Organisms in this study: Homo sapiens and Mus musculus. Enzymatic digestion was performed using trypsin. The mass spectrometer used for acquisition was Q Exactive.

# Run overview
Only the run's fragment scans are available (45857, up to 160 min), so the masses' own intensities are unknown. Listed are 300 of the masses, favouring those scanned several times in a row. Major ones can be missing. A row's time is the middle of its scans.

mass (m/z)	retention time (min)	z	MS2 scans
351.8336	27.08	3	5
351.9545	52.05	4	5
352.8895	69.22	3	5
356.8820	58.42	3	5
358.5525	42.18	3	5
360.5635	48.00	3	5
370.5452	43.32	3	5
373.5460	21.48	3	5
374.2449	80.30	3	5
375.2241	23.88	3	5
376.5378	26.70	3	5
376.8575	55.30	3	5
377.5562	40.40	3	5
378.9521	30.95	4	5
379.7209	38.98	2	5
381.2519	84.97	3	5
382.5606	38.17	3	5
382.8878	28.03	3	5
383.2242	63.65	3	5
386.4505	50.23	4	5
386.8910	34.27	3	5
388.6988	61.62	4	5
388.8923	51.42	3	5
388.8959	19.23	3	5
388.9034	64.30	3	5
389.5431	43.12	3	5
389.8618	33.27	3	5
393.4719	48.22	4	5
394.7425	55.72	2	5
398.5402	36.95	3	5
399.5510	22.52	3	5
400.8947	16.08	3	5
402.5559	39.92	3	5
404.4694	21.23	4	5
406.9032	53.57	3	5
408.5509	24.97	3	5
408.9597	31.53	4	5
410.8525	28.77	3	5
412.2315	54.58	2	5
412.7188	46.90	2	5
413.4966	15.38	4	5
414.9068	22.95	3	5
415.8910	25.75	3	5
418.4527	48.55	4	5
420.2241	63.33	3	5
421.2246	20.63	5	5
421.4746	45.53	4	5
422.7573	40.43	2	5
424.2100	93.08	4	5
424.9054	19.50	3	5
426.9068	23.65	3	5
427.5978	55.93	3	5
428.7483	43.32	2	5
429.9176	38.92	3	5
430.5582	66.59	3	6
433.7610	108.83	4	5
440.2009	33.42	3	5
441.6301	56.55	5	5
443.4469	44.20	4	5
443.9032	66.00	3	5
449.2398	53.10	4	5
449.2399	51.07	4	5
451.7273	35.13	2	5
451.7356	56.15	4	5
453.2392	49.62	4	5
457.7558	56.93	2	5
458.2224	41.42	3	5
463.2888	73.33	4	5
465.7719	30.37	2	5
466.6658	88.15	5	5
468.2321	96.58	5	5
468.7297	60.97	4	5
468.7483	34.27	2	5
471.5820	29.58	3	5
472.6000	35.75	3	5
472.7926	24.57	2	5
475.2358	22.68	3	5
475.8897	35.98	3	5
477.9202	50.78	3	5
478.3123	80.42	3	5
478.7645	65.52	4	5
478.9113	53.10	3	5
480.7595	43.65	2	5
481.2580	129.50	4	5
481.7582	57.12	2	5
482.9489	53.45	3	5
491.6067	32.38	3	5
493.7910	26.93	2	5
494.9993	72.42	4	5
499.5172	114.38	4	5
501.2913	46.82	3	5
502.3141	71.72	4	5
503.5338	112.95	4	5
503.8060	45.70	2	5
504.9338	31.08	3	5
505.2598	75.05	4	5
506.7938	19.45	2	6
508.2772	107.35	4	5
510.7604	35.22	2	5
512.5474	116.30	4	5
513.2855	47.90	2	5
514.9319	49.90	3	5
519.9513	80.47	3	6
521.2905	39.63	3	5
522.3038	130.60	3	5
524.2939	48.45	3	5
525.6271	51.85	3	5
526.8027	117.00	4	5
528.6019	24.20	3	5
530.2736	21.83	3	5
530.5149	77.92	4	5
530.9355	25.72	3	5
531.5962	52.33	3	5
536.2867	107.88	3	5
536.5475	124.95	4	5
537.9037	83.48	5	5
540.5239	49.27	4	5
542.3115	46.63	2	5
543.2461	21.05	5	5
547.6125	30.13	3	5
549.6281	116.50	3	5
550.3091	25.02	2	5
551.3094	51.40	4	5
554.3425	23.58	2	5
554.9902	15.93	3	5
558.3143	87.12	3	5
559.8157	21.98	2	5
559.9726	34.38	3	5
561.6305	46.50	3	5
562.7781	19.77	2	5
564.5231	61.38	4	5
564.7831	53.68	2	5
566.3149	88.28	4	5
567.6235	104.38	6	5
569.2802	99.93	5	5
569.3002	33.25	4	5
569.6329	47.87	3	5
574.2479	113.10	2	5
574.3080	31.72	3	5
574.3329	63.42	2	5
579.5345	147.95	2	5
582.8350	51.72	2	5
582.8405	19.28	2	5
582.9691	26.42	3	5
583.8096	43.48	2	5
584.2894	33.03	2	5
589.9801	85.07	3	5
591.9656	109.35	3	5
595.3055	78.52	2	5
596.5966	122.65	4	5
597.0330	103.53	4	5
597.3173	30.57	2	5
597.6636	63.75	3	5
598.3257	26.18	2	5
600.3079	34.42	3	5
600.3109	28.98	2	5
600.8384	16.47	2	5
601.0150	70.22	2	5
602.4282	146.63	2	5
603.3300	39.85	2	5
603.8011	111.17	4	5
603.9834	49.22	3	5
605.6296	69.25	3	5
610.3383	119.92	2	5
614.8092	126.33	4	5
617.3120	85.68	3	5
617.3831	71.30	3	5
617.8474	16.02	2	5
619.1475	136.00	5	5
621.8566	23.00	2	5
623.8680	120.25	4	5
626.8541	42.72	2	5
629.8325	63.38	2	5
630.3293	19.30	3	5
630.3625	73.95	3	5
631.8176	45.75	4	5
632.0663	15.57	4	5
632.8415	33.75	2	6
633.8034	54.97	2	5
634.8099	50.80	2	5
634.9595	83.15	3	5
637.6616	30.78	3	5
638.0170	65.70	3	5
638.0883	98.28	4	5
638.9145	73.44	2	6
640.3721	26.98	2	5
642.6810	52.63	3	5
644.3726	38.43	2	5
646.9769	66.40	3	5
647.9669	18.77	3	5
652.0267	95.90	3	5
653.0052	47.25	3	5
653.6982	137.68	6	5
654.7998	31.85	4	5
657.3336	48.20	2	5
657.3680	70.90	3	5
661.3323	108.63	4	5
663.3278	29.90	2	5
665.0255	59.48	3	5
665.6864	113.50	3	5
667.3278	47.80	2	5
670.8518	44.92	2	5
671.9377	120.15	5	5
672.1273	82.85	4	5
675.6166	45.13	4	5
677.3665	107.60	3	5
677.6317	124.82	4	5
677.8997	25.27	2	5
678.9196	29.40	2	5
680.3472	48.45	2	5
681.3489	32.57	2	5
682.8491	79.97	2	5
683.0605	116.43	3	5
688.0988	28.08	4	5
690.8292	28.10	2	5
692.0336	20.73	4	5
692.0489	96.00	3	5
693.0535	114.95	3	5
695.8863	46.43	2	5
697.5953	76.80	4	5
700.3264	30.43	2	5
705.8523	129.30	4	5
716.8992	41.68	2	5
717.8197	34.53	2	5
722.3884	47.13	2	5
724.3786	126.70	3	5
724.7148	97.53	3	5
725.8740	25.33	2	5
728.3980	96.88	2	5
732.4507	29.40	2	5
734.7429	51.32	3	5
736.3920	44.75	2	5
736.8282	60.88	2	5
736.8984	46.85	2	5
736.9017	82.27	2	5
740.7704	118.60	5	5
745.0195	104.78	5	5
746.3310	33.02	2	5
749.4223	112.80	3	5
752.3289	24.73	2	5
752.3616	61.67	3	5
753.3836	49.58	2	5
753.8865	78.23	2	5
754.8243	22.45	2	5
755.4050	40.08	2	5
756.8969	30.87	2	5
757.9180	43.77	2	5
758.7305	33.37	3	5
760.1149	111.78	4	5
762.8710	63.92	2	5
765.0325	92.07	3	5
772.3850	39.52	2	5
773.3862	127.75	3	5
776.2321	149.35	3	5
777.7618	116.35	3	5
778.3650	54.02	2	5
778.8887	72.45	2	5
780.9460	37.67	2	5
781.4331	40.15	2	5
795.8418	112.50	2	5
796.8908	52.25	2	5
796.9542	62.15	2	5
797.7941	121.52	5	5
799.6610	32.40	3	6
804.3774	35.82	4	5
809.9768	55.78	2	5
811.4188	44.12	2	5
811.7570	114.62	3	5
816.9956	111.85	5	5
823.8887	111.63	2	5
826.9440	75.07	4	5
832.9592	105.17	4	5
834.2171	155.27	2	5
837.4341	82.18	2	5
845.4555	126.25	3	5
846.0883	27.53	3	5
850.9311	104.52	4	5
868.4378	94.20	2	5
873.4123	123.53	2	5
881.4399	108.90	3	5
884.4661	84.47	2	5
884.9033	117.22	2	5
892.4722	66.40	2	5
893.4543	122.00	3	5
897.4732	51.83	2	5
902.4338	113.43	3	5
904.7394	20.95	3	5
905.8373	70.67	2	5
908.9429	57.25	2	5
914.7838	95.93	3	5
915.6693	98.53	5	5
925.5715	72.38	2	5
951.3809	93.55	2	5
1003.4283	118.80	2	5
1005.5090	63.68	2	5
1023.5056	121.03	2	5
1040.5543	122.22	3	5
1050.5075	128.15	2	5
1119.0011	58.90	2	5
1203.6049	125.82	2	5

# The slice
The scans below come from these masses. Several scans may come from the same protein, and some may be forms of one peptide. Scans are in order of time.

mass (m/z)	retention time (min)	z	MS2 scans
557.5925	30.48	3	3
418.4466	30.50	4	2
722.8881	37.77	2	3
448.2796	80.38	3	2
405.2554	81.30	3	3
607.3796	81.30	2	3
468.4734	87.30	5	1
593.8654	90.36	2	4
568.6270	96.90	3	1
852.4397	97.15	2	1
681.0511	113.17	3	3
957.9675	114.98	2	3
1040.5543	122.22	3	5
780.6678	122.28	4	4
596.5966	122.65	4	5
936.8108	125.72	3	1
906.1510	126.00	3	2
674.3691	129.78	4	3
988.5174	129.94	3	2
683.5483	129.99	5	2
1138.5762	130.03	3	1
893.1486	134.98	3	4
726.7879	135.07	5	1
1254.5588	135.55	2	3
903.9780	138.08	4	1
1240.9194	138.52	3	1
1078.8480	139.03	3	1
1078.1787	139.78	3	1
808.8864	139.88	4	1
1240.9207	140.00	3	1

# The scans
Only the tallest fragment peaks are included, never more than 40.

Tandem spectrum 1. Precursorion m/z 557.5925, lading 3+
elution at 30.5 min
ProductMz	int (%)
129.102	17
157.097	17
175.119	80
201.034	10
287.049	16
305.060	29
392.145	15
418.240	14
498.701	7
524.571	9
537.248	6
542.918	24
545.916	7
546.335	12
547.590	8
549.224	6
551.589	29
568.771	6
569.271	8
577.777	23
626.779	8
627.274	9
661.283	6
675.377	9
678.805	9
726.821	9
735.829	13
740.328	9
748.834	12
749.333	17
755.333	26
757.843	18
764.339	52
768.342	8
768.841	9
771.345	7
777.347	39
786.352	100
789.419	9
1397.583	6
Peak identities: 175.119 is y1+ +R, 418.240 is y3+ +KD, 546.335 is y4+ +K, 675.377 is y5+ +E, 789.419 is y6+ +N, 678.805 is y11++, 757.843 is y13++ +GT, 786.352 is y14++ +G, 524.571 is y14+++, 157.097 is b2+ +VG, 627.274 is b12++, 748.834 is b14++ +KD, 626.779 is y10-NH3++, 749.333 is y13-NH3++, 777.347 is y14-H2O++, 129.102 is a2+, 551.589 is prec-H2O+++
Candidate: VGGTSDVEVNEKKDR with a calcium ion in place of two protons (+37.947 Da); the site is not settled (confidence 0.90)
Source protein: 60 kDa heat shock protein, mitochondrial (HSPD1, P10809)

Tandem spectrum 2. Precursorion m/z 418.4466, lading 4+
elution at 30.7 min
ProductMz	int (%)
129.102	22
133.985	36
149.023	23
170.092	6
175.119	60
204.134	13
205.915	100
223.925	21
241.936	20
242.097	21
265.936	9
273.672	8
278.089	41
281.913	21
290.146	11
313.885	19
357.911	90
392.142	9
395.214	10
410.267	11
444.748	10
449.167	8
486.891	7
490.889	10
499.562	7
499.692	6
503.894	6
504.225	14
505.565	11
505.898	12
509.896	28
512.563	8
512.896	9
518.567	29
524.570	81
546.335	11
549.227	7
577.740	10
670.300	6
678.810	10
Same neutral mass as scan 1, at another charge and at about the same time. Shared peaks include scan 1's y1+, y4+, y11++ and y14+++.
Peak identities: 175.119 is y1+ +R, 290.146 is y2+ +D, 546.335 is y4+ +KK, 273.672 is y4++, 395.214 is y6++ +NE, 444.748 is y7++ +V, 678.810 is y11++, 505.565 is y13+++ +GT, 524.570 is y14+++ +G, 670.300 is y11-NH3++, 129.102 is a2+, 505.898 is y13+++ isotope
Candidate: VGGTSDVEVNEKKDR, carrying a calcium ion in place of two protons (+37.947 Da) at an undetermined site (confidence 0.90)
Source protein: 60 kDa heat shock protein, mitochondrial (HSPD1, P10809)

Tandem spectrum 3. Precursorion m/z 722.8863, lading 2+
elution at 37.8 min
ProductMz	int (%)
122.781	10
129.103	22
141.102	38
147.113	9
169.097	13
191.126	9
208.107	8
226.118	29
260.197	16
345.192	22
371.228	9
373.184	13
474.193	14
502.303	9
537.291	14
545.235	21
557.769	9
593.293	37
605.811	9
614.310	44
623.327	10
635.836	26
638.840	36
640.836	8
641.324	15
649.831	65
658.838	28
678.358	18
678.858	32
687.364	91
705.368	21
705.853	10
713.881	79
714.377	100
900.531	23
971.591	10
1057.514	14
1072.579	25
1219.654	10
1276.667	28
Peak identities: 147.113 is y1+ +K, 260.197 is y2+ +L, 502.303 is y4+ +NQ, 900.531 is y7+ +NRK, 1072.579 is y9+ +GD, 1219.654 is y10+ +F, 1276.667 is y11+ +G, 638.840 is y11++, 687.364 is y12++ +P, 169.097 is b2+ +AP, 226.118 is b3+ +G, 373.184 is b4+ +F, 545.235 is b6+ +GD, 1057.514 is b10+, 593.293 is b11++ +Q, 649.831 is b12++ +L, 129.103 is y1-H2O+, 371.228 is y3-NH3+, 678.358 is y12-H2O++, 678.858 is y12-NH3++, 208.107 is b3-H2O+, 640.836 is b12-H2O++, 641.324 is b12-NH3++, 141.102 is a2+, 345.192 is a4+, 713.881 is prec-H2O++, 714.377 is prec-NH3++, 474.193 is int(PGFGD)
Candidate: APGFGDNRKNQLK (confidence 0.99)
Source protein: 60 kDa heat shock protein, mitochondrial (HSPD1, P10809)

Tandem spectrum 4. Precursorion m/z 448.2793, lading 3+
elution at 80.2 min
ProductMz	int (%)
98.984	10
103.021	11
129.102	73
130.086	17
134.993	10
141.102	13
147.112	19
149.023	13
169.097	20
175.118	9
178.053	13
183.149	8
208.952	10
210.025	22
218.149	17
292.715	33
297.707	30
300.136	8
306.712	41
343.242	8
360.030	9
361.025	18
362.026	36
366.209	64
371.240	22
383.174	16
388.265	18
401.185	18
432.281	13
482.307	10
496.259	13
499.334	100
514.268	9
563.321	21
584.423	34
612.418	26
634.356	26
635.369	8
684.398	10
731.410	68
Peak identities: 147.112 is y1+ +K, 218.149 is y2+ +A, 432.281 is y4+ +TI, 563.321 is y5+ +M, 634.356 is y6+ +A, 731.410 is y7+ +P, 366.209 is y7++, 371.240 is b3+ +RTL, 499.334 is b4+ +K, 612.418 is b5+ +I, 306.712 is b5++, 129.102 is y1-H2O+, 130.086 is y1-NH3+, 482.307 is b4-NH3+, 297.707 is b5-H2O++, 343.242 is a3+, 584.423 is a5+, 141.102 is int(PA-CO), 169.097 is int(PA), 300.136 is int(PAM), 401.185 is int(PAMT), 514.268 is int(PAMTI)
Candidate: RTLKIPAMTIAK (confidence 0.99)
Source protein: 60 kDa heat shock protein, mitochondrial (HSPD1, P10809)

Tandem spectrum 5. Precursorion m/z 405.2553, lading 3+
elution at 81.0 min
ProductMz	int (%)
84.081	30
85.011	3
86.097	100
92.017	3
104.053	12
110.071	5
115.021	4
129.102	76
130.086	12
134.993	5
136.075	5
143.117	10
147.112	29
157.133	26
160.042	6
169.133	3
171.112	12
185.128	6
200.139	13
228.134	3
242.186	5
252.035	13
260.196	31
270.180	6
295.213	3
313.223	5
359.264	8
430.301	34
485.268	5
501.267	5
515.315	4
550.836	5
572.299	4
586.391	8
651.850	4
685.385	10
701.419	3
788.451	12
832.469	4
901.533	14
Peak identities: 147.112 is y1+ +K, 260.196 is y2+ +L, 359.264 is y3+ +V, 430.301 is y4+ +A, 586.391 is y6+ +GV, 701.419 is y7+ +D, 788.451 is y8+ +S, 901.533 is y9+ +L, 515.315 is y10++ +K, 550.836 is y11++ +A, 185.128 is b2+ +LA, 313.223 is b3+ +K, 685.385 is b7+, 129.102 is y1-H2O+, 130.086 is y1-NH3+, 242.186 is y2-H2O+, 295.213 is b3-H2O+, 157.133 is a2+, 143.117 is int(VA-CO), 171.112 is int(VA), 200.139 is int(AK), 228.134 is int(GVA), 270.180 is int(VAV), 84.081 is immonium K-NH3, 86.097 is immonium L/I
Candidate: LAKLSDGVAVLK (confidence 0.99)
Source protein: 60 kDa heat shock protein, mitochondrial (HSPD1, P10809)

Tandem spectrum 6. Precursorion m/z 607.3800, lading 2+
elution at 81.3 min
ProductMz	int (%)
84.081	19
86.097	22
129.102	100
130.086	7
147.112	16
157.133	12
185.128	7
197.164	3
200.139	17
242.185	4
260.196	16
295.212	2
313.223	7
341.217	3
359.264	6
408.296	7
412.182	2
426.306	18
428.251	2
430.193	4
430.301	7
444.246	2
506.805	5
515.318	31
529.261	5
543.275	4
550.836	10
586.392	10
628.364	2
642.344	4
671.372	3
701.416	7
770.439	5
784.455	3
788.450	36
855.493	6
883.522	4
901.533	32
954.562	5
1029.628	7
The same neutral mass as scan 5, in a different charge state and at about the same time. The peaks in common include scan 5's y3+, y4+, y6+, y7+, y8+, y9+, y10++ and y11++.
Peak identities: 147.112 is y1+ +K, 260.196 is y2+ +L, 359.264 is y3+ +V, 430.301 is y4+ +A, 586.392 is y6+ +GV, 701.416 is y7+ +D, 788.450 is y8+ +S, 901.533 is y9+ +L, 1029.628 is y10+ +K, 515.318 is y10++, 550.836 is y11++ +A, 185.128 is b2+ +LA, 313.223 is b3+ +K, 426.306 is b4+ +L, 628.364 is b6+ +SD, 784.455 is b8+ +GV, 855.493 is b9+ +A, 428.251 is b9++, 954.562 is b10+ +V, 129.102 is y1-H2O+, 130.086 is y1-NH3+, 242.185 is y2-H2O+, 770.439 is y8-H2O+, 883.522 is y9-H2O+, 506.805 is y10-NH3++, 295.212 is b3-H2O+, 408.296 is b4-H2O+, 157.133 is a2+, 200.139 is int(AK), 444.246 is int(KLSD), 84.081 is immonium K-NH3, 86.097 is immonium L/I
Candidate: LAKLSDGVAVLK (confidence 0.99)
Source protein: 60 kDa heat shock protein, mitochondrial (HSPD1, P10809)

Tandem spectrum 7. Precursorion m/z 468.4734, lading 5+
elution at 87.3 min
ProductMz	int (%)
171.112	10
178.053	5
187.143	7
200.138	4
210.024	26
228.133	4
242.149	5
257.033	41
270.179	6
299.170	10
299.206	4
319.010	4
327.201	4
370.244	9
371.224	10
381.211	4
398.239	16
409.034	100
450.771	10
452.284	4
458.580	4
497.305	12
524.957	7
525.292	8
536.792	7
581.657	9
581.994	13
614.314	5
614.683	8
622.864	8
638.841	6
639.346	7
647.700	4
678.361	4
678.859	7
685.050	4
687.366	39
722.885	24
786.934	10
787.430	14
Peak identities: 450.771 is y7++, 536.792 is y9++ +GD, 638.841 is y11++ +GF, 687.366 is y12++ +P, 458.580 is y12+++, 722.885 is y13++ +A, 786.934 is y14++ +K, 524.957 is y14+++, 581.657 is y16+++ +AV, 614.683 is y17+++ +V, 647.700 is y18+++ +V, 270.179 is b3+ +VGL, 398.239 is b4+ +Q, 497.305 is b5+ +V, 370.244 is y3-H2O+, 371.224 is y3-NH3+, 678.361 is y12-H2O++, 678.859 is y12-NH3++, 381.211 is b4-NH3+, 299.170 is int(GLQ), 299.206 is int(AVK), 327.201 is int(QVV), 525.292 is y14+++ isotope, 581.994 is y16+++ isotope, 639.346 is y11++ isotope, 787.430 is y14++ isotope
Candidate: VGLQVVAVKAPGFGDNRKNQLK (confidence 0.90)
Source protein: 60 kDa heat shock protein, mitochondrial (HSPD1, P10809)

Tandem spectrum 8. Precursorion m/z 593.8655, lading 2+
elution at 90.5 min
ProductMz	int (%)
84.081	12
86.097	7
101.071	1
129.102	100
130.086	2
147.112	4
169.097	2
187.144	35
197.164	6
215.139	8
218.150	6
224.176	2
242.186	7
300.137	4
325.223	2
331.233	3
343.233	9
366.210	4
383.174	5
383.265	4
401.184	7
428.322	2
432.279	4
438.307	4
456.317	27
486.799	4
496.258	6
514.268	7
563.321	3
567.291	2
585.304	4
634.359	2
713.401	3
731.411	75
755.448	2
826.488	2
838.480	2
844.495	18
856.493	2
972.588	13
Compared with scan 4, this peptide measures about 156.10 Da lighter. Recurring here: that scan's y1+, y2+, y4+, y5+, y6+, y7+ and y7++. Shifted by that mass: scan 4's b3+ to 215.139 (b2+ here), b4+ to 343.233 (b3+ here), b5+ to 456.317 (b4+ here).
Peak identities: 147.112 is y1+ +K, 218.150 is y2+ +A, 331.233 is y3+ +I, 432.279 is y4+ +T, 563.321 is y5+ +M, 634.359 is y6+ +A, 731.411 is y7+ +P, 366.210 is y7++, 844.495 is y8+ +I, 972.588 is y9+ +K, 486.799 is y9++, 215.139 is b2+ +TL, 343.233 is b3+ +K, 456.317 is b4+ +I, 755.448 is b7+ +PAM, 856.493 is b8+ +T, 129.102 is y1-H2O+, 130.086 is y1-NH3+, 713.401 is y7-H2O+, 826.488 is y8-H2O+, 325.223 is b3-H2O+, 438.307 is b4-H2O+, 838.480 is b8-H2O+, 187.144 is a2+, 428.322 is a4+, 169.097 is int(PA), 242.186 is int(LK), 300.137 is int(PAM), 401.184 is int(PAMT), 514.268 is int(PAMTI), 585.304 is int(PAMTIA), 84.081 is immonium K-NH3, 86.097 is immonium L/I
Candidate: TLKIPAMTIAK (confidence 0.99)
Source protein: 60 kDa heat shock protein, mitochondrial (HSPD1, P10809)

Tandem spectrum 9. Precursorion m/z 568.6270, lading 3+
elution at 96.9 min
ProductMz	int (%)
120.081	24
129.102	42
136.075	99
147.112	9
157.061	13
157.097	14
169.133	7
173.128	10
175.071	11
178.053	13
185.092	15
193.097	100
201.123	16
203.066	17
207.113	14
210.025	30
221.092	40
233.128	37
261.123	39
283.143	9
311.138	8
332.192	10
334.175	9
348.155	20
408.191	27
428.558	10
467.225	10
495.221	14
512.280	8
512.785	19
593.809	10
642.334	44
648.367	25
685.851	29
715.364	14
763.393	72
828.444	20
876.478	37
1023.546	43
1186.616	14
Peak identities: 147.112 is y1+ +K, 332.192 is y3+ +GQ, 648.367 is y6+ +TSK, 763.393 is y7+ +N[Deamidated], 876.478 is y8+ +I, 1023.546 is y9+ +F, 512.280 is y9++, 1186.616 is y10+ +Y, 593.809 is y10++, 642.334 is y11++ +P, 685.851 is y12++ +S, 221.092 is b2+ +GY, 334.175 is b3+ +I, 129.102 is y1-H2O+, 193.097 is a2+, 157.097 is int(SP-CO), 173.128 is int(IS-CO), 185.092 is int(SP), 201.123 is int(IS), 233.128 is int(PY-CO), 261.123 is int(PY), 283.143 is int(YF-CO), 311.138 is int(YF), 348.155 is int(SPY), 408.191 is int(PYF), 495.221 is int(SPYF), 120.081 is immonium F, 136.075 is immonium Y
Candidate: GYISPYFIN[Deamidated]TSKGQK (confidence 0.99)
Source protein: 60 kDa heat shock protein, mitochondrial (HSPD1, P10809)

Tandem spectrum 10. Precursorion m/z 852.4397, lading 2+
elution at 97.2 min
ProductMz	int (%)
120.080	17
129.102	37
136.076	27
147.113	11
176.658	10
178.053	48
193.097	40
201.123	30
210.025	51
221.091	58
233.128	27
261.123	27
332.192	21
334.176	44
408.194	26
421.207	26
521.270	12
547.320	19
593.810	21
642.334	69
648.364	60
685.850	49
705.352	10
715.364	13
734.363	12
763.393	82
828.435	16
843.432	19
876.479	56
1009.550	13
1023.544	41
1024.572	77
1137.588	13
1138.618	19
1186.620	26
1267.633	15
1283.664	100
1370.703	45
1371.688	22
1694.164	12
The same neutral mass as scan 9, at another charge and at about the same time. The peaks in common include that scan's y6+, y7+, y8+, y9+, y10+, y10++, y11++ and y12++.
Peak identities: 147.113 is y1+ +K, 332.192 is y3+ +GQ, 547.320 is y5+ +SK, 648.364 is y6+ +T, 763.393 is y7+ +N[Deamidated], 876.479 is y8+ +I, 1023.544 is y9+ +F, 1186.620 is y10+ +Y, 593.810 is y10++, 1283.664 is y11+ +P, 642.334 is y11++, 1370.703 is y12+ +S, 685.850 is y12++, 221.091 is b2+ +GY, 334.176 is b3+ +I, 421.207 is b4+ +S, 129.102 is y1-H2O+, 193.097 is a2+, 843.432 is prec-H2O++, 201.123 is int(IS), 233.128 is int(PY-CO), 261.123 is int(PY), 408.194 is int(PYF), 120.080 is immonium F, 136.076 is immonium Y
Candidate: GYISPYFIN[Deamidated]TSKGQK (confidence 0.99)
Source protein: 60 kDa heat shock protein, mitochondrial (HSPD1, P10809)

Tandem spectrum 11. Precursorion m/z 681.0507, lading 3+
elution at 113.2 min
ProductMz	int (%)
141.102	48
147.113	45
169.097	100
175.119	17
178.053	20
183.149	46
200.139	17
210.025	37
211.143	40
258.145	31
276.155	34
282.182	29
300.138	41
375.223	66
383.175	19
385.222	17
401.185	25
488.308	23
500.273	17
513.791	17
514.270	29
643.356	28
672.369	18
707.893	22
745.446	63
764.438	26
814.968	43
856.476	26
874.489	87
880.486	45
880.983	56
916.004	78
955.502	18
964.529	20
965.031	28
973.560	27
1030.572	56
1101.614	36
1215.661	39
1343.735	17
Peak identities: 147.113 is y1+ +K, 276.155 is y2+ +E, 375.223 is y3+ +V, 488.308 is y4+ +I, 745.446 is y7+ +GSL, 874.489 is y8+ +E, 973.560 is y9+ +V, 1030.572 is y10+ +G, 1101.614 is y11+ +A, 1215.661 is y12+ +N, 707.893 is y14++ +AK, 764.438 is y15++ +I, 814.968 is y16++ +T, 880.486 is y17++ +M, 916.004 is y18++ +A, 964.529 is y19++ +P, 643.356 is y19+++, 211.143 is b2+ +IP, 282.182 is b3+ +A, 514.270 is b5+ +MT, 258.145 is y2-H2O+, 856.476 is y8-H2O+, 183.149 is a2+, 141.102 is int(PA-CO), 169.097 is int(PA), 200.139 is int(AK), 300.138 is int(PAM), 385.222 is int(AKNA), 401.185 is int(PAMT), 880.983 is y17++ isotope, 965.031 is y19++ isotope
Candidate: IPAMTIAKNAGVEGSLIVEK (confidence 0.99)
Source protein: 60 kDa heat shock protein, mitochondrial (HSPD1, P10809)

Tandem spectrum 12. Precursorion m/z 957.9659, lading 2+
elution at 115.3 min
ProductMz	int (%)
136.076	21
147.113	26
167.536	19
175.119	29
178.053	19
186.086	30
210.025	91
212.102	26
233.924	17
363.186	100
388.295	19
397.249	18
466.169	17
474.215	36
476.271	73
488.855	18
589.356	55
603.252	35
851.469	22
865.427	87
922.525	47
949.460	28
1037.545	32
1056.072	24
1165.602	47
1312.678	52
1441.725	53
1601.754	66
Peak identities: 147.113 is y1+ +K, 363.186 is y3+ +SE, 476.271 is y4+ +L, 589.356 is y5+ +L, 922.525 is y8+ +AYV, 1037.545 is y9+ +D, 1165.602 is y10+ +Q, 1312.678 is y11+ +F, 1441.725 is y12+ +E, 1601.754 is y13+ +C[Carbamidomethyl], 865.427 is y14++ +K, 186.086 is b2+ +GQ, 474.215 is b4+ +KC[Carbamidomethyl], 603.252 is b5+ +E, 949.460 is prec-NH3++, 136.076 is immonium Y
Candidate: GQKC[Carbamidomethyl]EFQDAYVLLSEK (confidence 0.99)
Source protein: 60 kDa heat shock protein, mitochondrial (HSPD1, P10809)

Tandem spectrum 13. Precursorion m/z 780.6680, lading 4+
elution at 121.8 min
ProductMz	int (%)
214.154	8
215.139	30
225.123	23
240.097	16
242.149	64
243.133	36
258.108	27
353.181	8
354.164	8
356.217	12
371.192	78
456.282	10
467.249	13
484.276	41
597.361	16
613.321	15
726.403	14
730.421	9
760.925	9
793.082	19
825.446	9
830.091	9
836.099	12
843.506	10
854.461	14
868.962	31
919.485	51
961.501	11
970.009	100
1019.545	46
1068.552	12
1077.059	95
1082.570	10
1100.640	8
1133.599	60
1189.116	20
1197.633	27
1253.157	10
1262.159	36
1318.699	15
Peak identities: 730.421 is y6+, 843.506 is y7+ +L, 1100.640 is y9+ +EK, 760.925 is y12++ +YEK, 825.446 is y13++ +E, 868.962 is y14++ +S, 919.485 is y15++ +T, 613.321 is y15+++, 970.009 is y16++ +T, 1019.545 is y17++ +V, 1077.059 is y18++ +D, 1133.599 is y19++ +L, 1197.633 is y20++ +Q, 1262.159 is y21++ +E, 1318.699 is y22++ +I, 242.149 is b2+ +IQ, 371.192 is b3+ +E, 484.276 is b4+ +I, 597.361 is b5+ +I, 726.403 is b6+ +E, 854.461 is b7+ +Q, 1082.570 is b9+ +LD, 961.501 is y16-NH3++, 1068.552 is y18-NH3++, 1189.116 is y20-NH3++, 225.123 is b2-NH3+, 353.181 is b3-H2O+, 354.164 is b3-NH3+, 467.249 is b4-NH3+, 214.154 is a2+, 456.282 is a4+, 215.139 is int(EI-CO), 240.097 is int(QE-H2O), 243.133 is int(EI), 258.108 is int(QE), 356.217 is int(EII)
Candidate: IQEIIEQLDVTTSEYEKEKLNERLAK (confidence 0.99)
Source protein: 60 kDa heat shock protein, mitochondrial (HSPD1, P10809)

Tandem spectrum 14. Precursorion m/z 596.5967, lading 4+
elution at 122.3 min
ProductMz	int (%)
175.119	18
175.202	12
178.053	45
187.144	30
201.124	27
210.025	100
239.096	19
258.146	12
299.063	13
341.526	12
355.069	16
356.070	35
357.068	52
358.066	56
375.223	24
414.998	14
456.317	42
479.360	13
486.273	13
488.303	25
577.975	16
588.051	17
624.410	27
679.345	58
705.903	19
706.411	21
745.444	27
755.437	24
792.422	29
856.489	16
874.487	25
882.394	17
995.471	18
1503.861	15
Relative to scan 11, this peptide measures about 342.23 Da heavier. The peaks in common include scan 11's y3+, y4+, y7+ and y8+. Shifted by that mass: scan 11's b3+ to 624.410 (b6+ here), b5+ to 856.489 (b8+ here).
Peak identities: 375.223 is y3+ +VEK, 488.303 is y4+ +I, 745.444 is y7+ +GSL, 874.487 is y8+ +E, 456.317 is b4+, 624.410 is b6+ +PA, 755.437 is b7+ +M, 856.489 is b8+ +T, 705.903 is b14++, 258.146 is y2-H2O+, 187.144 is a2+, 706.411 is b14++ isotope
Candidate: TLKIPAMTIAKNAGVEGSLIVEK (confidence 0.90)
Source protein: 60 kDa heat shock protein, mitochondrial (HSPD1, P10809)

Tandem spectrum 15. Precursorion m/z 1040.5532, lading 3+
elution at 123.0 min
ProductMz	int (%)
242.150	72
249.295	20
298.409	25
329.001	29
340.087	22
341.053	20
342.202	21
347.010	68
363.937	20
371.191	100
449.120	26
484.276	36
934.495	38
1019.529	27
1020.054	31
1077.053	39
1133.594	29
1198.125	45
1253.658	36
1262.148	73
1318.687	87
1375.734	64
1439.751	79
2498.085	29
Same neutral mass as scan 13, at another charge. The peaks in common include scan 13's b2+, b3+, b4+, y18++, y19++, y21++ and y22++.
Peak identities: 1077.053 is y18++, 1133.594 is y19++ +L, 1262.148 is y21++ +EQ, 1318.687 is y22++ +I, 1439.751 is y24++ +EI, 242.150 is b2+ +IQ, 371.191 is b3+ +E, 484.276 is b4+ +I
Candidate: IQEIIEQLDVTTSEYEKEKLNERLAK (confidence 0.90)
Source protein: 60 kDa heat shock protein, mitochondrial (HSPD1, P10809)

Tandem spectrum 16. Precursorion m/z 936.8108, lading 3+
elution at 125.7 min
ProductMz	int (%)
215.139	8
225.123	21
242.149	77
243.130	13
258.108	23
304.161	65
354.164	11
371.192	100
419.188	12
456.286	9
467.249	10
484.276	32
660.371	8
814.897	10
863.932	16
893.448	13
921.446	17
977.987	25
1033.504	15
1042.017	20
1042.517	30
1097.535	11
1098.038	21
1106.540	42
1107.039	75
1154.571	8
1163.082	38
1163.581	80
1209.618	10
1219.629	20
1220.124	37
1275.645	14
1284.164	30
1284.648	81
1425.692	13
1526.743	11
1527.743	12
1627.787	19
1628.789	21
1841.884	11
Relative to scan 15, the neutral mass is about 311.23 Da lighter. The peaks in common include scan 15's b2+, b3+ and b4+. Moved by the same mass, divided by the ion's charge: scan 15's y18++ to 921.446 (y15++ here), y19++ to 977.987 (y16++ here), y21++ to 1106.540 (y18++ here), y22++ to 1163.082 (y19++ here).
Peak identities: 304.161 is y2+ +ER, 419.188 is y3+ +N[Deamidated], 660.371 is y5+ +KL, 1209.618 is y9+, 1425.692 is y11+ +SE, 1526.743 is y12+ +T, 1627.787 is y13+ +T, 863.932 is y14++ +V, 1841.884 is y15+ +D, 921.446 is y15++, 977.987 is y16++ +L, 1042.017 is y17++ +Q, 1106.540 is y18++ +E, 1163.082 is y19++ +I, 1219.629 is y20++ +I, 242.149 is b2+ +IQ, 371.192 is b3+ +E, 484.276 is b4+ +I, 1033.504 is y17-NH3++, 1097.535 is y18-H2O++, 1154.571 is y19-NH3++, 225.123 is b2-NH3+, 354.164 is b3-NH3+, 467.249 is b4-NH3+, 456.286 is a4+, 258.108 is int(QE), 1042.517 is y17++ isotope, 1098.038 is y18-H2O++ isotope, 1107.039 is y18++ isotope, 1163.581 is y19++ isotope, 1220.124 is y20++ isotope, 1527.743 is y12+ isotope, 1628.789 is y13+ isotope
Candidate: IQEIIEQLDVTTSEYEKEKLN[Deamidated]ER (confidence 0.99)
Source protein: 60 kDa heat shock protein, mitochondrial (HSPD1, P10809)

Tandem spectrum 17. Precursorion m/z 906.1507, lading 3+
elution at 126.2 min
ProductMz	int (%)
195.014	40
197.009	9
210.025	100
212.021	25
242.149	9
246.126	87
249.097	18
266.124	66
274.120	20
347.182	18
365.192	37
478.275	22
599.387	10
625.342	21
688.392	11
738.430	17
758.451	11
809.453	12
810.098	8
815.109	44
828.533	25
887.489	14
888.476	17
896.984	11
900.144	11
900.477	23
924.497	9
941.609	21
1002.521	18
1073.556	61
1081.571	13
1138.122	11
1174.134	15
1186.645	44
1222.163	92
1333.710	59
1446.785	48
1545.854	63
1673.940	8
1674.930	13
Peak identities: 828.533 is y7+, 941.609 is y8+ +I, 599.387 is y10++ +QK, 1081.571 is y19++, 1138.122 is y20++ +L, 1222.163 is y22++ +PA, 815.109 is y22+++, 274.120 is b2+ +C[Carbamidomethyl]I, 1446.785 is y12-NH3+, 246.126 is a2+, 900.144 is prec-H2O+++, 900.477 is prec-NH3+++
Candidate: C[Carbamidomethyl]IPALDSLTPANEDQKIGIEIIKR, carrying a sodium ion in place of a proton (+21.982 Da) at an undetermined site (confidence 0.40)
Source protein: 60 kDa heat shock protein, mitochondrial (HSPD1, P10809), if the peptide is right

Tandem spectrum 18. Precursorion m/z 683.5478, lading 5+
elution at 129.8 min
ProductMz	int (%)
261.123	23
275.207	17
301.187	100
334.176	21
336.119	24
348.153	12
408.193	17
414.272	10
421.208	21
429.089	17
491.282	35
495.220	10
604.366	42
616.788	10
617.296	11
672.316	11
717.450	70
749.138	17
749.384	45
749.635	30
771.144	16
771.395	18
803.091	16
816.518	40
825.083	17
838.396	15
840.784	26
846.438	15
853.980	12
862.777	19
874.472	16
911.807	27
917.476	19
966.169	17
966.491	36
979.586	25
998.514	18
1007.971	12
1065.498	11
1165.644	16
Peak identities: 275.207 is y2+ +KK, 491.282 is y4+ +SE, 604.366 is y5+ +L, 717.450 is y6+ +L, 816.518 is y7+ +V, 979.586 is y8+ +Y, 1165.644 is y10+ +DA, 825.083 is y21+++, 862.777 is y22+++ +I, 911.807 is y23+++ +F, 998.514 is y25+++ +PY, 334.176 is b3+ +GYI, 421.208 is b4+ +S, 261.123 is int(PY), 348.153 is int(SPY), 408.193 is int(PYF), 495.220 is int(SPYF)
Candidate: GYISPYFINTSKGQKC[Carbamidomethyl]EFQDAYVLLSEKK (confidence 0.90)
Source protein: 60 kDa heat shock protein, mitochondrial (HSPD1, P10809)

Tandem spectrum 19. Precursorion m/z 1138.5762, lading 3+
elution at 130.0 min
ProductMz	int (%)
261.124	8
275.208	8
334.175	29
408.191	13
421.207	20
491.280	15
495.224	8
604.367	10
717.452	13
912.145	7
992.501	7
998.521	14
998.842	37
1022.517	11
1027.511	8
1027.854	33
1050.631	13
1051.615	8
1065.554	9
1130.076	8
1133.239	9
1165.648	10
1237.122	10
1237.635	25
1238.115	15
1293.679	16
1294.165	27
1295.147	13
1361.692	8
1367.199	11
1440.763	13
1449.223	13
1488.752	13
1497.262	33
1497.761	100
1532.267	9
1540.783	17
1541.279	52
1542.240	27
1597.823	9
The same neutral mass as scan 18, in a different charge state and at about the same time. Recurring here: scan 18's b3+, b4+, y2+, y4+, y5+, y6+ and y10+.
Peak identities: 275.208 is y2+ +KK, 491.280 is y4+ +SE, 604.367 is y5+ +L, 717.452 is y6+ +L, 1050.631 is y9+ +AYV, 1165.648 is y10+ +D, 1440.763 is y12+ +FQ, 1237.122 is y21++, 1367.199 is y23++ +FI, 1497.262 is y25++ +PY, 1540.783 is y26++ +S, 334.175 is b3+ +GYI, 421.207 is b4+ +S, 1488.752 is y25-NH3++, 1532.267 is y26-NH3++, 408.191 is int(PYF), 495.224 is int(SPYF), 1497.761 is y25++ isotope, 1541.279 is y26++ isotope
Candidate: GYISPYFINTSKGQKC[Carbamidomethyl]EFQDAYVLLSEKK (confidence 0.90)
Source protein: 60 kDa heat shock protein, mitochondrial (HSPD1, P10809)

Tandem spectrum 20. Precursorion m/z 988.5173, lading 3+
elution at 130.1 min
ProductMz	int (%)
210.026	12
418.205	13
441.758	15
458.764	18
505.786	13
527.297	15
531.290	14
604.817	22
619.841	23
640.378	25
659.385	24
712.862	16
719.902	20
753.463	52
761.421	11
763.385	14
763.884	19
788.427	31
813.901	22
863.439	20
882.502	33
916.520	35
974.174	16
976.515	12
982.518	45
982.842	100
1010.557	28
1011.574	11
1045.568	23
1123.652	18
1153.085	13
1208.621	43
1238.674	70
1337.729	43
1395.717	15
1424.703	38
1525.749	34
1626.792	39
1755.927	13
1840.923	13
Peak identities: 418.205 is y3+ +NER, 531.290 is y4+ +L, 659.385 is y5+ +K, 788.427 is y6+ +E, 916.520 is y7+ +K, 458.764 is y7++, 1045.568 is y8+ +E, 1208.621 is y9+ +Y, 604.817 is y9++, 1424.703 is y11+ +SE, 712.862 is y11++, 1525.749 is y12+ +T, 763.385 is y12++, 1626.792 is y13+ +T, 813.901 is y13++, 863.439 is y14++ +V, 1840.923 is y15+ +D, 527.297 is b4+, 640.378 is b5+ +I, 753.463 is b6+ +I, 882.502 is b7+ +E, 441.758 is b7++, 1010.557 is b8+ +Q, 505.786 is b8++, 1123.652 is b9+ +L, 1238.674 is b10+ +D, 619.841 is b10++, 1337.729 is b11+ +V, 719.902 is b12++ +T, 1755.927 is b15+ +TSE, 1153.085 is b19++, 1395.717 is y23-NH3++, 761.421 is b13-H2O++, 982.518 is prec-H2O+++, 982.842 is prec-NH3+++, 763.884 is y12++ isotope
Candidate: RIQEIIEQLDVTTSEYEKEKLNER (confidence 0.99)
Source protein: 60 kDa heat shock protein, mitochondrial (HSPD1, P10809)

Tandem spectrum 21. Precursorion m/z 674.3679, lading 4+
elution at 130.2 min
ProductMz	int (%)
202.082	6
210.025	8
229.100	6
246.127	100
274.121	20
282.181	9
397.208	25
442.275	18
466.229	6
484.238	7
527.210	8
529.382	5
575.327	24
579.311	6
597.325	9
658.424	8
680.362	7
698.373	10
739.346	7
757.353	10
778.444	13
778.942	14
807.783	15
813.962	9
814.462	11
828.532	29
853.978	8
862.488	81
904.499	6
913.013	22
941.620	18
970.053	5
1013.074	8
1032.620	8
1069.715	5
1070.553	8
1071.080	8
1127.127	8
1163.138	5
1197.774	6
Peak identities: 529.382 is y4+, 658.424 is y5+ +E, 828.532 is y7+ +GI, 941.620 is y8+ +I, 1069.715 is y9+ +K, 1197.774 is y10+ +Q, 778.444 is y13++ +NED, 813.962 is y14++ +A, 862.488 is y15++ +P, 575.327 is y15+++, 913.013 is y16++ +T, 1013.074 is y18++ +SL, 1127.127 is y20++ +LD, 807.783 is y22+++ +PA, 274.121 is b2+ +C[Carbamidomethyl]I, 757.353 is b7+, 853.978 is y15-NH3++, 904.499 is y16-NH3++, 739.346 is b7-H2O+, 246.127 is a2+, 282.181 is int(IPA), 397.208 is int(PALD), 484.238 is int(PALDS), 527.210 is int(PANED), 597.325 is int(PALDSL), 778.942 is y13++ isotope, 814.462 is y14++ isotope
Candidate: C[Carbamidomethyl]IPALDSLTPANEDQKIGIEIIKR (confidence 0.99)
Source protein: 60 kDa heat shock protein, mitochondrial (HSPD1, P10809)

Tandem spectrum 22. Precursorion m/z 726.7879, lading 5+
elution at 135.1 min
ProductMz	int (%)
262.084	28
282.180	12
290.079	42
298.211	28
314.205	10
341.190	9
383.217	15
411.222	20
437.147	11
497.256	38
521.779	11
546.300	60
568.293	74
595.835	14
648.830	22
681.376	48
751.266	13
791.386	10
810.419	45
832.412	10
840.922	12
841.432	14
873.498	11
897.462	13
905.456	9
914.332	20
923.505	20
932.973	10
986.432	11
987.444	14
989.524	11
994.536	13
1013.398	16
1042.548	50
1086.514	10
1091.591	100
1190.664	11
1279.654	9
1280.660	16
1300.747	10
Peak identities: 383.217 is y3+ +AHR, 497.256 is y4+ +N, 568.293 is y5+ +A, 681.376 is y6+ +I, 341.190 is y6++, 810.419 is y7+ +E, 923.505 is y8+ +L, 994.536 is y9+ +A, 1091.591 is y10+ +P, 546.300 is y10++, 1190.664 is y11+ +V, 595.835 is y11++, 290.079 is b2+ +C[Carbamidomethyl]E, 437.147 is b3+ +F, 751.266 is b6+ +QDA, 914.332 is b7+ +Y, 1013.398 is b8+ +V, 1300.747 is y24-NH3++, 262.084 is a2+, 282.180 is int(PAL), 314.205 is int(LLS), 411.222 is int(PALE)
Candidate: C[Carbamidomethyl]EFQDAYVLLSEKKISSIQSIVPALEIANAHR (confidence 0.90)
Source protein: 60 kDa heat shock protein, mitochondrial (HSPD1, P10809)

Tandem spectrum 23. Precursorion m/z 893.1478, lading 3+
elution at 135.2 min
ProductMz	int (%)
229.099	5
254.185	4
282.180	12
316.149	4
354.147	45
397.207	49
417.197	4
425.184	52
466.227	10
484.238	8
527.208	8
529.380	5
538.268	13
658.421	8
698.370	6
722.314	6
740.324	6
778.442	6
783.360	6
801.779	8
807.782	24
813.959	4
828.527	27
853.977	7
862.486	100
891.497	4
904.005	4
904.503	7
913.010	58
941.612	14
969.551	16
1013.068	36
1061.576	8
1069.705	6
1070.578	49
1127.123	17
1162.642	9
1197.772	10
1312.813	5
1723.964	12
Against scan 21, this peptide measures about 17.02 Da lighter. Recurring here: that scan's y10+, y13++, y14++, y15++, y16++, y18++, y20++ and y22+++. Shifted by that mass: that scan's b7+ to 740.324.
Peak identities: 529.380 is y4+, 658.421 is y5+ +E, 828.527 is y7+ +GI, 941.612 is y8+ +I, 1069.705 is y9+ +K, 1197.772 is y10+ +Q, 778.442 is y13++ +NED, 813.959 is y14++ +A, 1723.964 is y15+ +P, 862.486 is y15++, 913.010 is y16++ +T, 969.551 is y17++ +L, 1013.068 is y18++ +S, 1070.578 is y19++ +D, 1127.123 is y20++ +L, 1162.642 is y21++ +A, 807.782 is y22+++ +P, 354.147 is b3+ +C[Pyro-carbamidomethyl]IP, 425.184 is b4+ +A, 538.268 is b5+ +L, 740.324 is b7+ +DS, 853.977 is y15-NH3++, 904.005 is y16-H2O++, 904.503 is y16-NH3++, 1061.576 is y19-H2O++, 722.314 is b7-H2O+, 229.099 is a2+, 282.180 is int(IPA), 316.149 is int(LDS), 397.207 is int(PALD), 417.197 is int(DSLT), 484.238 is int(PALDS), 527.208 is int(PANED)
Candidate: C[Pyro-carbamidomethyl]IPALDSLTPANEDQKIGIEIIKR (confidence 0.70)
Source protein: 60 kDa heat shock protein, mitochondrial (HSPD1, P10809), if the peptide is right

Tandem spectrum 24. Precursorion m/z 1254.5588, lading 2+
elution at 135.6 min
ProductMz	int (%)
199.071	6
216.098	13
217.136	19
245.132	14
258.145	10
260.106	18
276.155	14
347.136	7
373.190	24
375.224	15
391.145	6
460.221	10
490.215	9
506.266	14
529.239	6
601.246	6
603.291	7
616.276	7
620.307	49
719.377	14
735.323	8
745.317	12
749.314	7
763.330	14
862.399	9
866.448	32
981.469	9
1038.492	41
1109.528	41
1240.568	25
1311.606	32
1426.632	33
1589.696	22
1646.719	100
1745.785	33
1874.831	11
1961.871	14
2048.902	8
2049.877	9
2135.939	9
Peak identities: 276.155 is y2+ +EK, 375.224 is y3+ +V, 506.266 is y4+ +M, 620.307 is y5+ +N, 719.377 is y6+ +V, 866.448 is y7+ +F, 981.469 is y8+ +D, 1038.492 is y9+ +G, 1109.528 is y10+ +A, 1240.568 is y11+ +M, 1311.606 is y12+ +A, 1426.632 is y13+ +D, 1589.696 is y14+ +Y, 1646.719 is y15+ +G, 1745.785 is y16+ +V, 1874.831 is y17+ +E, 1961.871 is y18+ +S, 2048.902 is y19+ +S, 2135.939 is y20+ +S, 245.132 is b2+ +IM, 373.190 is b3+ +Q, 460.221 is b4+ +S, 763.330 is b7+ +SSE, 862.399 is b8+ +V, 258.145 is y2-H2O+, 529.239 is b5-H2O+, 616.276 is b6-H2O+, 745.317 is b7-H2O+, 217.136 is a2+, 216.098 is int(QS), 260.106 is int(MQ), 347.136 is int(MQS), 391.145 is int(SSSE)
Candidate: IMQSSSEVGYDAMAGDFVNMVEK (confidence 0.99)
Source protein: 60 kDa heat shock protein, mitochondrial (HSPD1, P10809)

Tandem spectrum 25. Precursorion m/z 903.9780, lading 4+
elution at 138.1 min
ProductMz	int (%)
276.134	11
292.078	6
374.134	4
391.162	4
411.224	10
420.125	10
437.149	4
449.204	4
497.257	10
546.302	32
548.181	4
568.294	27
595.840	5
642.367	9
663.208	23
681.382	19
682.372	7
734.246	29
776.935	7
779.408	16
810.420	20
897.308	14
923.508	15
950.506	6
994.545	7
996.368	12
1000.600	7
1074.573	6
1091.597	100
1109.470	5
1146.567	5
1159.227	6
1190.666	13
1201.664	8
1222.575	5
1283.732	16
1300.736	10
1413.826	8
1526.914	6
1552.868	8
Peak identities: 497.257 is y4+, 568.294 is y5+ +A, 681.382 is y6+ +I, 810.420 is y7+ +E, 923.508 is y8+ +L, 994.545 is y9+ +A, 1091.597 is y10+ +P, 546.302 is y10++, 1190.666 is y11+ +V, 595.840 is y11++, 420.125 is b3+ +C[Pyro-carbamidomethyl]EF, 548.181 is b4+ +Q, 663.208 is b5+ +D, 734.246 is b6+ +A, 897.308 is b7+ +Y, 996.368 is b8+ +V, 1109.470 is b9+ +L, 276.134 is y5-NH3++, 1074.573 is y10-NH3+, 1300.736 is y24-NH3++, 1146.567 is b20-H2O++, 391.162 is int(FQD), 411.224 is int(PALE), 449.204 is int(DAYV)
Candidate: C[Pyro-carbamidomethyl]EFQDAYVLLSEKKISSIQSIVPALEIANAHR (confidence 0.40)
Source protein: 60 kDa heat shock protein, mitochondrial (HSPD1, P10809), if the peptide is right

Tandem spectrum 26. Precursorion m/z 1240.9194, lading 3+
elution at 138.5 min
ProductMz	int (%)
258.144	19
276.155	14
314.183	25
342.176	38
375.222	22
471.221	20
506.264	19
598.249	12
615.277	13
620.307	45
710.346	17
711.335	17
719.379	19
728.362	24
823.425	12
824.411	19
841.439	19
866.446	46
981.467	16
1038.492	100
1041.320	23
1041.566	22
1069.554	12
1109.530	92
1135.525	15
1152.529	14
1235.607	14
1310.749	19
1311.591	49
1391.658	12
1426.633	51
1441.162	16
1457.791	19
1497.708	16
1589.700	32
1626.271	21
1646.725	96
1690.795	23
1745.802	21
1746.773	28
Compared with scan 24, the neutral mass is about 1212.63 Da heavier. Shared peaks include scan 24's y8+, y9+, y10+, y12+, y13+, y14+, y15+ and y16+. Moved by the same mass: that scan's b2+ to 1457.791 (b14+ here).
Peak identities: 276.155 is y2+ +EK, 375.222 is y3+ +V, 506.264 is y4+ +M, 620.307 is y5+ +N, 719.379 is y6+ +V, 866.446 is y7+ +F, 981.467 is y8+ +D, 1038.492 is y9+ +G, 1109.530 is y10+ +A, 1311.591 is y12+ +AM, 1426.633 is y13+ +D, 1589.700 is y14+ +Y, 1646.725 is y15+ +G, 1745.802 is y16+ +V, 342.176 is b4+, 471.221 is b5+ +E, 615.277 is b7+ +GS, 728.362 is b8+ +L, 841.439 is b9+ +I, 1069.554 is b11+ +VE, 1310.749 is b13+ +KI, 1457.791 is b14+ +M[Oxidation], 258.144 is y2-H2O+, 598.249 is b7-NH3+, 710.346 is b8-H2O+, 711.335 is b8-NH3+, 823.425 is b9-H2O+, 824.411 is b9-NH3+, 314.183 is a4+
Candidate: NAGVEGSLIVEKIM[Oxidation]QSSSEVGYDAMAGDFVNMVEK (confidence 0.99)
Source protein: 60 kDa heat shock protein, mitochondrial (HSPD1, P10809)

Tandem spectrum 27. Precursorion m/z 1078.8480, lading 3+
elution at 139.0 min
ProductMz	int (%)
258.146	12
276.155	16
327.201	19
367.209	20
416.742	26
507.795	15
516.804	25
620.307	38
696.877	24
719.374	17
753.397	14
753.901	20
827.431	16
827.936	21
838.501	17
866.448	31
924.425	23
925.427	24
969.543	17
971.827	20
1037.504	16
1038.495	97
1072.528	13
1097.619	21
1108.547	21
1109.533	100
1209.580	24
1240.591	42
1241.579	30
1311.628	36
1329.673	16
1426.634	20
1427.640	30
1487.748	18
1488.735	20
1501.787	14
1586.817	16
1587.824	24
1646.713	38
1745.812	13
Compared with scan 24, this peptide measures about 726.42 Da heavier. The peaks in common include scan 24's y7+, y9+, y10+, y11+, y12+, y13+, y15+ and y16+.
Peak identities: 276.155 is y2+ +EK, 620.307 is y5+ +NMV, 719.374 is y6+ +V, 866.448 is y7+ +F, 1038.495 is y9+ +GD, 1109.533 is y10+ +A, 1240.591 is y11+ +M, 1311.628 is y12+ +A, 1426.634 is y13+ +D, 1646.713 is y15+ +GY, 1745.812 is y16+ +V, 258.146 is b3+ +GSL, 1427.640 is y13+ isotope
Candidate: GSLIVEKIMQSSSEVGYDAMAGDFVNMVEK (confidence 0.90)
Source protein: 60 kDa heat shock protein, mitochondrial (HSPD1, P10809)

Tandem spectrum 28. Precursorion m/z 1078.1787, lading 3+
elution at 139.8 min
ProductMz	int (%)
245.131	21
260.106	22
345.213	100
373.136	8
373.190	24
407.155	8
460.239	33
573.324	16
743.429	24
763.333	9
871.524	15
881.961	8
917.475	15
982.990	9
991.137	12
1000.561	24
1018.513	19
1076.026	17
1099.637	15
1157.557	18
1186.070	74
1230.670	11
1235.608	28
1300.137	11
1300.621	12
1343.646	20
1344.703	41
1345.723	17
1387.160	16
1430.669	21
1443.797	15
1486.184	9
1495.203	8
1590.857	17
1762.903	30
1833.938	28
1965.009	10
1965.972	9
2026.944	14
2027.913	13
Against scan 24, this peptide measures about 724.41 Da heavier. Recurring here: that scan's b2+, b3+ and b7+. Shifted by that mass: scan 24's y2+ to 1000.561 (y9+ here), y3+ to 1099.637 (y10+ here), y4+ to 1230.670 (y11+ here), y5+ to 1344.703 (y12+ here), y6+ to 1443.797 (y13+ here).
Peak identities: 345.213 is y3+ +PTK, 460.239 is y4+ +D, 573.324 is y5+ +I, 743.429 is y7+ +GI, 871.524 is y8+ +K, 1000.561 is y9+ +E, 1099.637 is y10+ +V, 1230.670 is y11+ +M, 1344.703 is y12+ +N, 1443.797 is y13+ +V, 1590.857 is y14+ +F, 1762.903 is y16+ +GD, 881.961 is y16++, 1833.938 is y17+ +A, 917.475 is y17++, 982.990 is y18++ +M, 1018.513 is y19++ +A, 1076.026 is y20++ +D, 1157.557 is y21++ +Y, 1186.070 is y22++ +G, 1235.608 is y23++ +V, 1300.137 is y24++ +E, 1343.646 is y25++ +S, 1430.669 is y27++ +SS, 245.131 is b2+ +IM, 373.190 is b3+ +Q, 763.333 is b7+, 1387.160 is b26++, 1486.184 is y28-NH3++, 260.106 is int(MQ), 407.155 is int(GYDA)
Candidate: IMQSSSEVGYDAMAGDFVNMVEKGIIDPTK (confidence 0.99)
Source protein: 60 kDa heat shock protein, mitochondrial (HSPD1, P10809)

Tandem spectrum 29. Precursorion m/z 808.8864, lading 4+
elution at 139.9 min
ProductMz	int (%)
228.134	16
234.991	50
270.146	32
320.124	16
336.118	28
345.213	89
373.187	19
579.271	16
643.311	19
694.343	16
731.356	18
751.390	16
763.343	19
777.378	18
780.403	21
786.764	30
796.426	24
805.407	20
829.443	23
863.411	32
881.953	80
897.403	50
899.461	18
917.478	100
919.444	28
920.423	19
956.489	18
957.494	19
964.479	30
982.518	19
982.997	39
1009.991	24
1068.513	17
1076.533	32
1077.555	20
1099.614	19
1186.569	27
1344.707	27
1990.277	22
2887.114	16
Same neutral mass as scan 28, at another charge and at about the same time. Recurring here: scan 28's b3+, b7+, y3+, y10+, y12+, y16++, y17++ and y18++.
Peak identities: 345.213 is y3+ +PTK, 1099.614 is y10+, 1344.707 is y12+ +NM, 881.953 is y16++, 917.478 is y17++ +A, 982.997 is y18++ +M, 373.187 is b3+ +IMQ, 763.343 is b7+, 1009.991 is y19-NH3++, 320.124 is int(GDF), 336.118 is int(GYD)
Candidate: IMQSSSEVGYDAMAGDFVNMVEKGIIDPTK (confidence 0.90)
Source protein: 60 kDa heat shock protein, mitochondrial (HSPD1, P10809)

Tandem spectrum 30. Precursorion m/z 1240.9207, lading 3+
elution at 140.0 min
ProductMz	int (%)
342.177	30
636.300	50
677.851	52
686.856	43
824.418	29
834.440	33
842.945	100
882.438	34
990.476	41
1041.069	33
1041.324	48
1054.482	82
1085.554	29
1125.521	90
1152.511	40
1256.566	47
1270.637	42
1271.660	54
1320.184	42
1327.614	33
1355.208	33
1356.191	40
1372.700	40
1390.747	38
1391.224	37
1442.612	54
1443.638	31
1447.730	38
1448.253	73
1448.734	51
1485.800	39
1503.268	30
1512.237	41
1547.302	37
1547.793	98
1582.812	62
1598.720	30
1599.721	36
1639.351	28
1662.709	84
Peak identities: 636.300 is y5+, 882.438 is y7+ +FV, 1054.482 is y9+ +GD, 1125.521 is y10+ +A, 1256.566 is y11+ +M, 1327.614 is y12+ +A, 1442.612 is y13+ +D, 1662.709 is y15+ +GY, 342.177 is b4+, 1598.720 is y15-CH4SO+, 824.418 is b9-NH3+, 1599.721 is y15-CH4SO+ isotope
Candidate: NAGVEGSLIVEKIMQSSSEVGYDAMAGDFVNM[Oxidation]VEK (confidence 0.90)
Source protein: 60 kDa heat shock protein, mitochondrial (HSPD1, P10809)

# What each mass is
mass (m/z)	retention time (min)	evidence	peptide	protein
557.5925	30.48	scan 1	VGGTSDVEVNEKKDR with a calcium ion in place of two protons (+37.947 Da) (unlocalised)	HSPD1
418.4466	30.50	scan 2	VGGTSDVEVNEKKDR + a calcium ion in place of two protons (+37.947 Da) (site open)	HSPD1
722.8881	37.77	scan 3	APGFGDNRKNQLK	HSPD1
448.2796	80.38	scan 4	RTLKIPAMTIAK	HSPD1
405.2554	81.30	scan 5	LAKLSDGVAVLK	HSPD1
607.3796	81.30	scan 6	LAKLSDGVAVLK	HSPD1
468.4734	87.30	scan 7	VGLQVVAVKAPGFGDNRKNQLK	HSPD1
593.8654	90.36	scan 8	TLKIPAMTIAK	HSPD1
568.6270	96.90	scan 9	GYISPYFIN[Deamidated]TSKGQK	HSPD1
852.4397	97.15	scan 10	GYISPYFIN[Deamidated]TSKGQK	HSPD1
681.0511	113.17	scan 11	IPAMTIAKNAGVEGSLIVEK	HSPD1
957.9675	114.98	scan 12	GQKC[Carbamidomethyl]EFQDAYVLLSEK	HSPD1
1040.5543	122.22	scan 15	IQEIIEQLDVTTSEYEKEKLNERLAK	HSPD1
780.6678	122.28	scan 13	IQEIIEQLDVTTSEYEKEKLNERLAK	HSPD1
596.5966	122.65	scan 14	TLKIPAMTIAKNAGVEGSLIVEK	HSPD1
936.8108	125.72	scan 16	IQEIIEQLDVTTSEYEKEKLN[Deamidated]ER	HSPD1
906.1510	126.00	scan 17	C[Carbamidomethyl]IPALDSLTPANEDQKIGIEIIKR with a sodium ion in place of a proton (+21.982 Da) (unlocalised) (only a guess)	HSPD1, if the peptide is right
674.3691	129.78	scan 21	C[Carbamidomethyl]IPALDSLTPANEDQKIGIEIIKR	HSPD1
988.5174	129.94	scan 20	RIQEIIEQLDVTTSEYEKEKLNER	HSPD1
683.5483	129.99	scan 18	GYISPYFINTSKGQKC[Carbamidomethyl]EFQDAYVLLSEKK	HSPD1
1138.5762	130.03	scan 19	GYISPYFINTSKGQKC[Carbamidomethyl]EFQDAYVLLSEKK	HSPD1
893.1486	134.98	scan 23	C[Pyro-carbamidomethyl]IPALDSLTPANEDQKIGIEIIKR (uncertain)	HSPD1, if the peptide is right
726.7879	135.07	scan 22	C[Carbamidomethyl]EFQDAYVLLSEKKISSIQSIVPALEIANAHR	HSPD1
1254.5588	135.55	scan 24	IMQSSSEVGYDAMAGDFVNMVEK	HSPD1
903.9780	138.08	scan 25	C[Pyro-carbamidomethyl]EFQDAYVLLSEKKISSIQSIVPALEIANAHR (only a guess)	HSPD1, if the peptide is right
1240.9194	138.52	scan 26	NAGVEGSLIVEKIM[Oxidation]QSSSEVGYDAMAGDFVNMVEK	HSPD1
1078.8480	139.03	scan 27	GSLIVEKIMQSSSEVGYDAMAGDFVNMVEK	HSPD1
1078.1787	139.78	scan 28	IMQSSSEVGYDAMAGDFVNMVEKGIIDPTK	HSPD1
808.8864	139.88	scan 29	IMQSSSEVGYDAMAGDFVNMVEKGIIDPTK	HSPD1
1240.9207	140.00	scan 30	NAGVEGSLIVEKIMQSSSEVGYDAMAGDFVNM[Oxidation]VEK	HSPD1

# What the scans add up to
- Scans 1, 2, 3, 4, 5, 6, 7, 8, 9, 10, 11, 12, 13, 14, 15, 16, 18, 19, 20, 21, 22, 24, 26, 27, 28, 29 and 30: 20 peptides of 60 kDa heat shock protein, mitochondrial (HSPD1, P10809). These scans cover residues 222-268, 293-314, 370-420 and 447-523 of its 573 residues. Scans 17, 23 and 25 may belong here too.